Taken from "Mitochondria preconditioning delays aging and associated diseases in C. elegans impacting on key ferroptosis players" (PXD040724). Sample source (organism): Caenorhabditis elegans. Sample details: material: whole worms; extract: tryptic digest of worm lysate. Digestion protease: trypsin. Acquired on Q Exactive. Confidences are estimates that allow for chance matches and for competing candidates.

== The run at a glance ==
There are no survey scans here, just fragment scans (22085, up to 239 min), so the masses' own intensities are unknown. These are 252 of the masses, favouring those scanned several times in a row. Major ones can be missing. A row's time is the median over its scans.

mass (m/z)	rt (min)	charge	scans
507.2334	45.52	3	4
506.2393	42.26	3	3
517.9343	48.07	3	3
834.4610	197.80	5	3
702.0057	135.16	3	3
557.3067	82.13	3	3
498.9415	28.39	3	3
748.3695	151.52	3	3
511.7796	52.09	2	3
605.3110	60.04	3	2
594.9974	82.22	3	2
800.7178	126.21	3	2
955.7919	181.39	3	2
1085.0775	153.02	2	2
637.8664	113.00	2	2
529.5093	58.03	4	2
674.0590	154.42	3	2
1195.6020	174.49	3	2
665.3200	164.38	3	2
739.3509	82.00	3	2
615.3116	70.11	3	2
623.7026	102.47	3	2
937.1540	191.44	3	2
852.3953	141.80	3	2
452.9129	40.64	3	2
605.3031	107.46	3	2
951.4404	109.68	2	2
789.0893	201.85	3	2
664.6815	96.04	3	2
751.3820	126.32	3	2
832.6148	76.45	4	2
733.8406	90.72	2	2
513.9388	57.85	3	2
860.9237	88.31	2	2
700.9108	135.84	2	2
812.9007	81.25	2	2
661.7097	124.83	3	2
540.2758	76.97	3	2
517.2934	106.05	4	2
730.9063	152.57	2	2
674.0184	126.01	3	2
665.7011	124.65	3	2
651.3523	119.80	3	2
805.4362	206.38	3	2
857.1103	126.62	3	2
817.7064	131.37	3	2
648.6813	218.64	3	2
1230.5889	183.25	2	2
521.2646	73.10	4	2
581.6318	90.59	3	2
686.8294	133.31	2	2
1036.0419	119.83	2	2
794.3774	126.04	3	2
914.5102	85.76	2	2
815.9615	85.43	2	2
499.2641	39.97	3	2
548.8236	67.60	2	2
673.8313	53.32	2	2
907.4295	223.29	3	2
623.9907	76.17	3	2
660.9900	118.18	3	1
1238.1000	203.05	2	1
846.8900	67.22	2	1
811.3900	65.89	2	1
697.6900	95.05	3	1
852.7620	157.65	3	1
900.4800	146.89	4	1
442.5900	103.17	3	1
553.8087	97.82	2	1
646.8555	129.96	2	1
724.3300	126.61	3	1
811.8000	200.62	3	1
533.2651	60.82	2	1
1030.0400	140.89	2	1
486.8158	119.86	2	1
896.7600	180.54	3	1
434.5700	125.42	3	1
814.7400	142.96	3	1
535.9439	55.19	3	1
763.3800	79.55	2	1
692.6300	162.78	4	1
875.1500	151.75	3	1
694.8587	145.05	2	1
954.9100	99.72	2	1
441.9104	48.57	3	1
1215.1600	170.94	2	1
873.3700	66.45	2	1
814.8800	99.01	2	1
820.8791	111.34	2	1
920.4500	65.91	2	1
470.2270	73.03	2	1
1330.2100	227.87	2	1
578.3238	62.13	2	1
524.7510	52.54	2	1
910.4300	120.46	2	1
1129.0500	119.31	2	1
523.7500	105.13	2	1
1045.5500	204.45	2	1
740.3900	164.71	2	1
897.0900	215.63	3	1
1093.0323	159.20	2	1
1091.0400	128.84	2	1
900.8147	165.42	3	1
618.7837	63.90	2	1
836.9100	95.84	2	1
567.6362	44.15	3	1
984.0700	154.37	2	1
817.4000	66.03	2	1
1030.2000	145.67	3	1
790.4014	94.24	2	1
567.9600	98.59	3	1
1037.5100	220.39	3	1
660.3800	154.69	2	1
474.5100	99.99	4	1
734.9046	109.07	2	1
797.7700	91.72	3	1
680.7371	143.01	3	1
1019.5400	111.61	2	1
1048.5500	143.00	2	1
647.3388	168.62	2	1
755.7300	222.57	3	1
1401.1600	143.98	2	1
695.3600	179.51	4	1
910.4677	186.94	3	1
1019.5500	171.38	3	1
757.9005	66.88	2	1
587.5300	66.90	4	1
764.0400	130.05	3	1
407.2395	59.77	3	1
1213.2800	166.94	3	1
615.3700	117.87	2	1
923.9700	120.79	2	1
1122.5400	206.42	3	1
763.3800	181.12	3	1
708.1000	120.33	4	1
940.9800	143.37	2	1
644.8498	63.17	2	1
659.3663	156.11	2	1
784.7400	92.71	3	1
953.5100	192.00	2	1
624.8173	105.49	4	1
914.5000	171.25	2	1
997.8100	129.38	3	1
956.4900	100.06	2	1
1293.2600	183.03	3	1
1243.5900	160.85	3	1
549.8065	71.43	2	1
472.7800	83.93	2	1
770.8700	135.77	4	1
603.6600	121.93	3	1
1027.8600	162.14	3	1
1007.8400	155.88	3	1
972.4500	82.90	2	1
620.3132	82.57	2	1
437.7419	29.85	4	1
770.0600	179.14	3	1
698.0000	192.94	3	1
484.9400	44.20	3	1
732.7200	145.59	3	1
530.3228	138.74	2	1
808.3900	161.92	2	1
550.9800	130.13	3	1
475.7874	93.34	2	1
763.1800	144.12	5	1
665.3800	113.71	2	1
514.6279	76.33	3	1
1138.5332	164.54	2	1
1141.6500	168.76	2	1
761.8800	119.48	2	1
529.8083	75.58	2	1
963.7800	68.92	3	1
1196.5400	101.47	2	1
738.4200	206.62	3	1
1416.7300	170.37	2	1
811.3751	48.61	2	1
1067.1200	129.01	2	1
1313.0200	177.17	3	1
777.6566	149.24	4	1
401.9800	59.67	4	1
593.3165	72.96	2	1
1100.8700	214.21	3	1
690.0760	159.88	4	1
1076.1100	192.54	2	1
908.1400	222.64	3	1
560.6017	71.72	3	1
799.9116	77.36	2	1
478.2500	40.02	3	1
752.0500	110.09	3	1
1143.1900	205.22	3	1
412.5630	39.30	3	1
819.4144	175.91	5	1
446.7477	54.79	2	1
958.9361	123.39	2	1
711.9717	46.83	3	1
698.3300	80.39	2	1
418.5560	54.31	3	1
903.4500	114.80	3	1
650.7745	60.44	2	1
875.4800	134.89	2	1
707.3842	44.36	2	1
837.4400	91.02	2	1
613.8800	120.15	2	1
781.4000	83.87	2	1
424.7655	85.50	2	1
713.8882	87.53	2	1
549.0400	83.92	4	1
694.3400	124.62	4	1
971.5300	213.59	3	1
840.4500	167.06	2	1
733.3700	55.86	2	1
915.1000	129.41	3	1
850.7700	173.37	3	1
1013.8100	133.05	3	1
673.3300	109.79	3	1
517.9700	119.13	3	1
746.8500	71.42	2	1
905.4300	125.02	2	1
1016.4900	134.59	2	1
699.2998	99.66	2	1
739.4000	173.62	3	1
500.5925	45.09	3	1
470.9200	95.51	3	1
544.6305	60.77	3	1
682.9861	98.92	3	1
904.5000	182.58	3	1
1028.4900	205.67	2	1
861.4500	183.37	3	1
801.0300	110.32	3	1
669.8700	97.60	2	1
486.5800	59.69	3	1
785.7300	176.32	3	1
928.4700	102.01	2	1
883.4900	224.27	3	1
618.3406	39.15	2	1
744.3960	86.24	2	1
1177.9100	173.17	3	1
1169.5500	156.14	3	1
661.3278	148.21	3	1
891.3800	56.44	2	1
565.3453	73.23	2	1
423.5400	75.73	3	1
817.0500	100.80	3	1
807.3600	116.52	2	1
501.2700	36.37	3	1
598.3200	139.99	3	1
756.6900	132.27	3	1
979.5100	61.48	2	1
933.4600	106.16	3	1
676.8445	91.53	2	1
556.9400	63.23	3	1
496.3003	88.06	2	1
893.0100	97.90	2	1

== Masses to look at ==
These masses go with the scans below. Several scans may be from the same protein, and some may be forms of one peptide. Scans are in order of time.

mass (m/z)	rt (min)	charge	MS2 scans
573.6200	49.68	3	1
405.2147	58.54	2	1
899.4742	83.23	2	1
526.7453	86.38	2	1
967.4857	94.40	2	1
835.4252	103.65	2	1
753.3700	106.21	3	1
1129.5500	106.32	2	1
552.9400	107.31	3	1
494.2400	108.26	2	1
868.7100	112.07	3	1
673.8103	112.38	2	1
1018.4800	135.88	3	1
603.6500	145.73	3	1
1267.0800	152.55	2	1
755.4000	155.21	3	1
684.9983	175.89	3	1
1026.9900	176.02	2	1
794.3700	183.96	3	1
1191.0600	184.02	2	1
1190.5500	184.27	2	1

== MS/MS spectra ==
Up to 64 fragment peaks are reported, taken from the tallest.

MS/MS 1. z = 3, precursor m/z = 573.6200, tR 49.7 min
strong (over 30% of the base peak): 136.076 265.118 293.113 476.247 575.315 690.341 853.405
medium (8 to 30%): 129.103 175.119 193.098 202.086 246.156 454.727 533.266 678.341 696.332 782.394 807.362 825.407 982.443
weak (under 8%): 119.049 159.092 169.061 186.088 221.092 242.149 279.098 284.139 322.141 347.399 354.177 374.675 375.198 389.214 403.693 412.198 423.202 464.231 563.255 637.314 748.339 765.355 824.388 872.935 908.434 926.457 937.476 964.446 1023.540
Possible peptides:
* ANGKPWQIQYGSGNAK: 0.90
Protein: Peptidase A1 domain-containing protein (asp-5, O01532)
Marked peaks:
389.21 → y4
476.25 → y5
533.27 → y6
696.33 → y7
824.39 → y8
937.48 → y9
186.09 → b2
782.39 → b7
1023.54 → b9
129.10 → y1-H2O
807.36 → y8-NH3
403.69 → y8-H2O++
169.06 → b2-NH3
354.18 → b4-NH3
637.31 → b6-NH3
412.20 → internal-PWQ
136.08 → immonium Y
159.09 → immonium W
Probably co-isolated: YEYDVTEAR, charge 2, m/z 573.26; its peaks: y1 175.12, y2 246.16, b2 293.11, y3 375.20, y5 575.32, y6 690.34, y7 853.41, y8 982.44

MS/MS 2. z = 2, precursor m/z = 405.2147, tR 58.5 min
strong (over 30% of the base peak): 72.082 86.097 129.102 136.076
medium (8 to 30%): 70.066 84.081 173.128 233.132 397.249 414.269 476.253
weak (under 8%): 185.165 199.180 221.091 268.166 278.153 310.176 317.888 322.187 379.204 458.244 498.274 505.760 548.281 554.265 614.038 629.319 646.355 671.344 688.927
Possible peptides:
* YGIPTMK: 0.99
Protein: glutamate synthase (NADH) (CELE_W07E11.1, K8F7V7)
Marked peaks:
278.15 → y2
379.20 → y3
476.25 → y4
646.36 → y6
221.09 → b2
129.10 → y1-H2O
458.24 → y4-H2O
268.17 → internal-GIP
70.07 → immonium P
84.08 → immonium K-NH3
86.10 → immonium L/I
136.08 → immonium Y

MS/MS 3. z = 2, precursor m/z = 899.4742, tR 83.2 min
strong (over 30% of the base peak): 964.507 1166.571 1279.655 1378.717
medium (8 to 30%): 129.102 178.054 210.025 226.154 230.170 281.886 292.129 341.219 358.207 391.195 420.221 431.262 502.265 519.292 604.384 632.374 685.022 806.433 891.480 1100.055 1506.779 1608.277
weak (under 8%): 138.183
Possible peptides:
* KYQVISDTGTSFLGGPK: 0.90
Protein: Peptidase A1 domain-containing protein (asp-5, O01532)
Marked peaks:
358.21 → y4
806.43 → y8
964.51 → y10
1166.57 → y12
1279.66 → y13
1378.72 → y14
1506.78 → y15
420.22 → b3
519.29 → b4
632.37 → b5
129.10 → y1-H2O
226.15 → y2-H2O
502.27 → b4-NH3
604.38 → a5
292.13 → internal-YQ
341.22 → internal-QVI
391.20 → internal-YQV

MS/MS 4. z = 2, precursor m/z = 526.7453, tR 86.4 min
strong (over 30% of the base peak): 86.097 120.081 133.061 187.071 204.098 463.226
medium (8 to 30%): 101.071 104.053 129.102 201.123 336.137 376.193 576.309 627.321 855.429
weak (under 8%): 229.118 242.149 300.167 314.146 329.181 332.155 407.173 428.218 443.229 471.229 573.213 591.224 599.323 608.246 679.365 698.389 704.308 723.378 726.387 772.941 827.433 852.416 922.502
Possible peptides:
* MGFANSLQAN: 0.99
Protein: Peptidase A1 domain-containing protein (asp-5, O01532)
Marked peaks:
133.06 → y1
204.10 → y2
332.16 → y3
336.14 → b3
407.17 → b4
608.25 → b6
187.07 → y2-NH3
314.15 → y3-H2O
428.22 → y4-NH3
591.22 → b6-NH3
704.31 → b7-NH3
201.12 → internal-SL
242.15 → internal-LQ
329.18 → internal-SLQ
86.10 → immonium L/I
101.07 → immonium Q
104.05 → immonium M
120.08 → immonium F

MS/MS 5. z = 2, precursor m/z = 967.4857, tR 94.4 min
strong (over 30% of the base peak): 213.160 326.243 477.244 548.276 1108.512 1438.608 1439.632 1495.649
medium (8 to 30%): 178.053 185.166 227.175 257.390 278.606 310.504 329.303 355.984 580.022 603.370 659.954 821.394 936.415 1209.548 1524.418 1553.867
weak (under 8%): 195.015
Possible peptides:
* VIILGGGDTATDC(+57.02)IATSNR: 0.99
Protein: glutamate synthase (NADH) (CELE_W07E11.1, K8F7V7)
Marked peaks:
477.24 → y4
548.28 → y5
821.39 → y7
936.42 → y8
1108.51 → y10
1209.55 → y11
1438.61 → y14
1495.65 → y15
213.16 → b2
326.24 → b3
185.17 → a2
227.18 → internal-II

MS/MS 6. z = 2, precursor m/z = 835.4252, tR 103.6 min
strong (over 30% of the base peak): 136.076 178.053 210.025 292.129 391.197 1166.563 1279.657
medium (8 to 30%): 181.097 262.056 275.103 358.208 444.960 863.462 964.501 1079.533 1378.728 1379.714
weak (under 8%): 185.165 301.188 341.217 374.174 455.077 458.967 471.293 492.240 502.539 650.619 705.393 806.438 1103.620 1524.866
Against scan 3, this peptide measures about 128.10 Da lighter. Recurring here: that scan's y4, y8, y10, y12, y13 and y14. Shifted by that mass: scan 3's b3 to 292.13 (b2 here), b4 to 391.20 (b3 here).
Possible peptides:
* YQVISDTGTSFLGGPK: 0.99
Protein: Peptidase A1 domain-containing protein (asp-5, O01532)
Marked peaks:
301.19 → y3
358.21 → y4
471.29 → y5
705.39 → y7
806.44 → y8
863.46 → y9
964.50 → y10
1079.53 → y11
1166.56 → y12
1279.66 → y13
1378.73 → y14
292.13 → b2
391.20 → b3
275.10 → b2-NH3
374.17 → b3-NH3
341.22 → internal-QVI
136.08 → immonium Y

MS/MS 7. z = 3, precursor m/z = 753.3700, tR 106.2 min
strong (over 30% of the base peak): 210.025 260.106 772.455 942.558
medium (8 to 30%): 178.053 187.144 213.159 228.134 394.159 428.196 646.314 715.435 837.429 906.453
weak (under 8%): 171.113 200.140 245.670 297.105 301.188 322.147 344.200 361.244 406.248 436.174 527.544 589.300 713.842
Possible peptides:
* VC(+57.02)PAPC(+57.02)EGAC(+57.02)TLGIGSPAVTIK: 0.90
Protein: glutamate synthase (NADH) (CELE_W07E11.1, K8F7V7)
Marked peaks:
361.24 → y3
715.44 → y7
772.46 → y8
942.56 → y10
260.11 → b2
428.20 → b4
228.13 → internal-GIG

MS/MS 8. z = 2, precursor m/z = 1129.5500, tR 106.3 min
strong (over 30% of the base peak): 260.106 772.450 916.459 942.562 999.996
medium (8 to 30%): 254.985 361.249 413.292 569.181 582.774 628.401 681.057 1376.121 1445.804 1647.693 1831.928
Same neutral mass as scan 7, at another charge and at about the same time. Recurring here: that scan's b2, y3, y8 and y10.
Possible peptides:
* VC(+57.02)PAPC(+57.02)EGAC(+57.02)TLGIGSPAVTIK: 0.60
* none of these: 0.40
Protein: glutamate synthase (NADH) (CELE_W07E11.1, K8F7V7), if the peptide is right
Marked peaks:
361.25 → y3
628.40 → y6
772.45 → y8
942.56 → y10
1000.00 → y20++
260.11 → b2

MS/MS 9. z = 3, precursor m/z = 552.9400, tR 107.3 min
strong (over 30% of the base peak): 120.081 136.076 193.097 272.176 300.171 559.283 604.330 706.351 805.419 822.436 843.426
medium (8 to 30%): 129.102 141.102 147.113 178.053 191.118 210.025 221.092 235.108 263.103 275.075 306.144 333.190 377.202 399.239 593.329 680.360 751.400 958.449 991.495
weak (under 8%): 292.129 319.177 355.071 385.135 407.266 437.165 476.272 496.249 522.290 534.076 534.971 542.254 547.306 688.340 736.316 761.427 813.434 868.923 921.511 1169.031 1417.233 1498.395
Possible peptides:
* GYLGEDTVAFGAVTEK: 0.99
Protein: Peptidase A1 domain-containing protein (asp-5, O01532)
Marked peaks:
147.11 → y1
377.20 → y3
476.27 → y4
547.31 → y5
604.33 → y6
751.40 → y7
822.44 → y8
921.51 → y9
221.09 → b2
736.32 → b7
129.10 → y1-H2O
193.10 → a2
120.08 → immonium F
136.08 → immonium Y

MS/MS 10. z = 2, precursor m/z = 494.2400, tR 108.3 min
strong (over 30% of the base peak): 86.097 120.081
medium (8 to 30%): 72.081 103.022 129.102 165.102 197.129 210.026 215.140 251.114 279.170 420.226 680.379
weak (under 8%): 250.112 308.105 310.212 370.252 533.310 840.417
Possible peptides:
* FC(+57.02)FIC(+57.02)LK: 0.90
Protein: E3 ubiquitin-protein ligase (C55A6.1, O17719)
Marked peaks:
420.23 → y3
533.31 → y4
680.38 → y5
308.11 → b2
129.10 → y1-H2O
86.10 → immonium L/I
120.08 → immonium F

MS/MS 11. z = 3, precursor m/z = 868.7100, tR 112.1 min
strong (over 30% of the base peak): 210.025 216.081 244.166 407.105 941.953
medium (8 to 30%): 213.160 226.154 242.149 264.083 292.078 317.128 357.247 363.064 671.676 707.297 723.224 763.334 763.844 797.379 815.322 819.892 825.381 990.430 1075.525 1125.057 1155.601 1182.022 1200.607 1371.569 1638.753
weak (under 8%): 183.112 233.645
Possible peptides:
* C(+57.02)MDC(+57.02)GVPFC(+57.02)QGHSGC(+57.02)PLGNIIPK: 0.90
Protein: glutamate synthase (NADH) (CELE_W07E11.1, K8F7V7)
Marked peaks:
244.17 → y2
357.25 → y3
1155.60 → y11
292.08 → b2
407.11 → b3
723.22 → b6
226.15 → y2-H2O
264.08 → a2
317.13 → internal-C(+57.02)GV

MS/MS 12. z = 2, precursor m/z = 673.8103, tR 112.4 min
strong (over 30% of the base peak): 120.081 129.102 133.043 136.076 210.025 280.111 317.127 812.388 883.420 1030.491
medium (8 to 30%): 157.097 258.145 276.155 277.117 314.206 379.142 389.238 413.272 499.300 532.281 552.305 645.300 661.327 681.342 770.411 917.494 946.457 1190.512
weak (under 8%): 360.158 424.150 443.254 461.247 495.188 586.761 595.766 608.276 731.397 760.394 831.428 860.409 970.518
Possible peptides:
* GVC(+57.02)FAMEYLEK: 0.99
Protein: glutamate synthase (NADH) (CELE_W07E11.1, K8F7V7)
Marked peaks:
276.16 → y2
389.24 → y3
552.31 → y4
681.34 → y5
812.39 → y6
883.42 → y7
1030.49 → y8
1190.51 → y9
595.77 → y9++
645.30 → y10++
157.10 → b2
317.13 → b3
258.15 → y2-H2O
586.76 → y9-H2O++
129.10 → a2
379.14 → internal-C(+57.02)FA
424.15 → internal-MEY
495.19 → internal-AMEY
120.08 → immonium F
133.04 → immonium C(cam)
136.08 → immonium Y

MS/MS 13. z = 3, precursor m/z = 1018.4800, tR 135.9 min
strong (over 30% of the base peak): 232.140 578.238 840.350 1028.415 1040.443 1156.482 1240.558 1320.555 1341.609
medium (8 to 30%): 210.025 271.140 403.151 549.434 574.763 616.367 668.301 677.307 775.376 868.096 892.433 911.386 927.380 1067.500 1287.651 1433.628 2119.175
Possible peptides:
* AASYKSEENSVIGNVALYGATSGDC(+57.02)WFR selected as M+1: 0.60
* none of these: 0.40
Protein: glutamate synthase (NADH) (CELE_W07E11.1, K8F7V7), if the peptide is right
Marked peaks:
668.30 → y4
840.35 → y6
927.38 → y7
1028.42 → y8
1156.48 → y10
775.38 → b15++
574.76 → b11-H2O++
1433.63 → b14-NH3
271.14 → internal-GNV

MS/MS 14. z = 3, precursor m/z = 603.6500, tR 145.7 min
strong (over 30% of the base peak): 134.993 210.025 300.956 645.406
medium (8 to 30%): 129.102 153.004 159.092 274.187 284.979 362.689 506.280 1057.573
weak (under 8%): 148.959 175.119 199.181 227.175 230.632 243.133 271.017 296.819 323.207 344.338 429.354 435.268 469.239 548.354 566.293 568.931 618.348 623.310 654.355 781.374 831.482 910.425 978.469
Possible peptides:
* KPENPWPEWPLIFR: 0.90
Protein: glutamate synthase (NADH) (CELE_W07E11.1, K8F7V7)
Marked peaks:
175.12 → y1
435.27 → y3
548.35 → y4
645.41 → y5
323.21 → y5++
831.48 → y6
1057.57 → y8
469.24 → b4
566.29 → b5
978.47 → b8
159.09 → immonium W

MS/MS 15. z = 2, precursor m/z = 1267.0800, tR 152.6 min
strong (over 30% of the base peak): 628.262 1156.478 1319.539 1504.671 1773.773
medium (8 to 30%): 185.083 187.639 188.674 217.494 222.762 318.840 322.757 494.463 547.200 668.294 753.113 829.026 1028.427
Possible peptides:
* SEENSVIGNVALYGATSGDC(+57.02)WFR selected as M+1: 0.90
Protein: glutamate synthase (NADH) (CELE_W07E11.1, K8F7V7)
Marked peaks:
668.29 → y4
1028.43 → y8
1156.48 → y10
1319.54 → y11
1773.77 → y16
547.20 → b5
628.26 → b6-H2O

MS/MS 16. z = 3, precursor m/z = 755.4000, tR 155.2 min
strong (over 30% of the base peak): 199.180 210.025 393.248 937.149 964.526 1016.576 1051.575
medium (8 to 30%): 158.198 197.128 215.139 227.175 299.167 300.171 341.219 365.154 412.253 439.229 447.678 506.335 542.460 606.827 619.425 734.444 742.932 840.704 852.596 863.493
Possible peptides:
* LINAATVDLDDASTEDLIFVK selected as M+1: 0.99
Protein: glutamate synthase (NADH) (CELE_W07E11.1, K8F7V7)
Marked peaks:
393.25 → y3
197.13 → y3++
506.34 → y4
619.43 → y5
734.44 → y6
863.49 → y7
964.53 → y8
1051.58 → y9
227.18 → b2
341.22 → b3
412.25 → b4
199.18 → a2

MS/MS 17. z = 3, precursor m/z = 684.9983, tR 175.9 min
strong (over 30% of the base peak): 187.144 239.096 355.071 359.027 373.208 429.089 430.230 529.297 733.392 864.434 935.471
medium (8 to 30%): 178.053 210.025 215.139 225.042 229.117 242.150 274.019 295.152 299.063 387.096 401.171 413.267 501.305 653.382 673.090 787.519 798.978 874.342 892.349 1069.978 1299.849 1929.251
Possible peptides:
* TIEC(+57.02)DLC(+57.02)ILAMGFVGPEK: 0.90
Protein: glutamate synthase (NADH) (CELE_W07E11.1, K8F7V7)
Marked peaks:
373.21 → y3
430.23 → y4
529.30 → y5
733.39 → y7
864.43 → y8
935.47 → y9
215.14 → b2
892.35 → b7
874.34 → b7-H2O
187.14 → a2
229.12 → internal-DL

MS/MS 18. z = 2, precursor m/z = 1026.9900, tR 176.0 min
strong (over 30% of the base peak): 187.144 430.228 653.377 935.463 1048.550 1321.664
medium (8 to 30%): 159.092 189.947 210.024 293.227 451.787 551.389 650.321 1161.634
Possible peptides:
* TIEC(+57.02)DLC(+57.02)ILAMGFVGPEK: 0.90
Protein: glutamate synthase (NADH) (CELE_W07E11.1, K8F7V7)
Marked peaks:
430.23 → y4
935.46 → y9
1048.55 → y10
1161.63 → y11
1321.66 → y12
187.14 → a2

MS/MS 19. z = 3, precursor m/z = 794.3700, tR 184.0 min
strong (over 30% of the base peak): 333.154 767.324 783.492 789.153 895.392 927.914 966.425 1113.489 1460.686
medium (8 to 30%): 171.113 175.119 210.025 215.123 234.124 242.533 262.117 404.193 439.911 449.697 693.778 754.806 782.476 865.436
Possible peptides:
* NFAAAMSGGIAYLFAQEDNFSR selected as M+1: 0.90
Protein: glutamate synthase (NADH) (CELE_W07E11.1, K8F7V7)
Marked peaks:
175.12 → y1
767.32 → y6
895.39 → y7
966.43 → y8
1113.49 → y9
1460.69 → y12
262.12 → b2
333.15 → b3
404.19 → b4
234.12 → a2
171.11 → internal-GI

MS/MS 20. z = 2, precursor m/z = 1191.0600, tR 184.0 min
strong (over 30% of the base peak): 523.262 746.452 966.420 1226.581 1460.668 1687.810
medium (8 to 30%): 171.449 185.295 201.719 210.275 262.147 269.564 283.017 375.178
Possible peptides:
* NFAAAMSGGIAYLFAQEDNFSR selected as M+1: 0.85
* none of these: 0.15
Protein: glutamate synthase (NADH) (CELE_W07E11.1, K8F7V7)
Marked peaks:
262.15 → y2
523.26 → y4
966.42 → y8
1226.58 → y10
1460.67 → y12
1687.81 → y15

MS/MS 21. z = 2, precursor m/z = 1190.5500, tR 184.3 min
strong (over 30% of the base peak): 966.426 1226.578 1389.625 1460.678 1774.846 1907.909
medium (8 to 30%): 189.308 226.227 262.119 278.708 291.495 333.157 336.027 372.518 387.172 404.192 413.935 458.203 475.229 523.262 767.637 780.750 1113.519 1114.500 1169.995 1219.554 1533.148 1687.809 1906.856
Possible peptides:
* NFAAAMSGGIAYLFAQEDNFSR: 0.99
Protein: glutamate synthase (NADH) (CELE_W07E11.1, K8F7V7)
Marked peaks:
523.26 → y4
966.43 → y8
1226.58 → y10
1460.68 → y12
1687.81 → y15
1774.85 → y16
262.12 → b2
333.16 → b3
404.19 → b4
475.23 → b5
458.20 → b5-NH3

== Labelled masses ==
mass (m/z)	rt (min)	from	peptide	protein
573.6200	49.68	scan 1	ANGKPWQIQYGSGNAK	asp-5
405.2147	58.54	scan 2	YGIPTMK	glutamate synthase (NADH) (K8F7V7)
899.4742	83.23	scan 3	KYQVISDTGTSFLGGPK	asp-5
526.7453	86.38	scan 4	MGFANSLQAN	asp-5
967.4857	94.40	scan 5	VIILGGGDTATDC(+57.02)IATSNR	glutamate synthase (NADH) (K8F7V7)
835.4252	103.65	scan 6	YQVISDTGTSFLGGPK	asp-5
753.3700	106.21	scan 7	VC(+57.02)PAPC(+57.02)EGAC(+57.02)TLGIGSPAVTIK	glutamate synthase (NADH) (K8F7V7)
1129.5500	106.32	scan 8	VC(+57.02)PAPC(+57.02)EGAC(+57.02)TLGIGSPAVTIK (uncertain)	glutamate synthase (NADH) (K8F7V7), if the peptide is right
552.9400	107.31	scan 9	GYLGEDTVAFGAVTEK	asp-5
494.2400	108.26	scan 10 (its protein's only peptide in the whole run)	FC(+57.02)FIC(+57.02)LK	C55A6.1 (rests on one peptide)
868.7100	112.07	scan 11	C(+57.02)MDC(+57.02)GVPFC(+57.02)QGHSGC(+57.02)PLGNIIPK	glutamate synthase (NADH) (K8F7V7)
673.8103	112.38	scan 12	GVC(+57.02)FAMEYLEK	glutamate synthase (NADH) (K8F7V7)
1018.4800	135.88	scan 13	AASYKSEENSVIGNVALYGATSGDC(+57.02)WFR selected as M+1 (uncertain)	glutamate synthase (NADH) (K8F7V7), if the peptide is right
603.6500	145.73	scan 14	KPENPWPEWPLIFR	glutamate synthase (NADH) (K8F7V7)
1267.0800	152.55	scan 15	SEENSVIGNVALYGATSGDC(+57.02)WFR selected as M+1	glutamate synthase (NADH) (K8F7V7)
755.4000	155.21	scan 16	LINAATVDLDDASTEDLIFVK selected as M+1	glutamate synthase (NADH) (K8F7V7)
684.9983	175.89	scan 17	TIEC(+57.02)DLC(+57.02)ILAMGFVGPEK	glutamate synthase (NADH) (K8F7V7)
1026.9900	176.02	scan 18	TIEC(+57.02)DLC(+57.02)ILAMGFVGPEK	glutamate synthase (NADH) (K8F7V7)
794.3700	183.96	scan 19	NFAAAMSGGIAYLFAQEDNFSR selected as M+1	glutamate synthase (NADH) (K8F7V7)
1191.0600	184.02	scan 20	NFAAAMSGGIAYLFAQEDNFSR selected as M+1	glutamate synthase (NADH) (K8F7V7)
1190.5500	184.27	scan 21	NFAAAMSGGIAYLFAQEDNFSR	glutamate synthase (NADH) (K8F7V7)

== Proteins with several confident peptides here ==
- Scans 1, 3, 4, 6 and 9: 5 peptides of Peptidase A1 domain-containing protein (asp-5, O01532). These scans cover residues 124-155, 273-289 and 384-393 of its 393 residues.
- Scans 2, 5, 7, 11, 12, 14, 15, 16, 17, 18, 19, 20 and 21: 10 peptides of glutamate synthase (NADH) (CELE_W07E11.1, K8F7V7). These scans cover residues 1392-1414, 1457-1499, 1725-1747, 1777-1798, 1865-1871, 1934-1944, 1966-1984, 2004-2017 and 2084-2101 of its 2185 residues. Scans 8 and 13 may belong here too.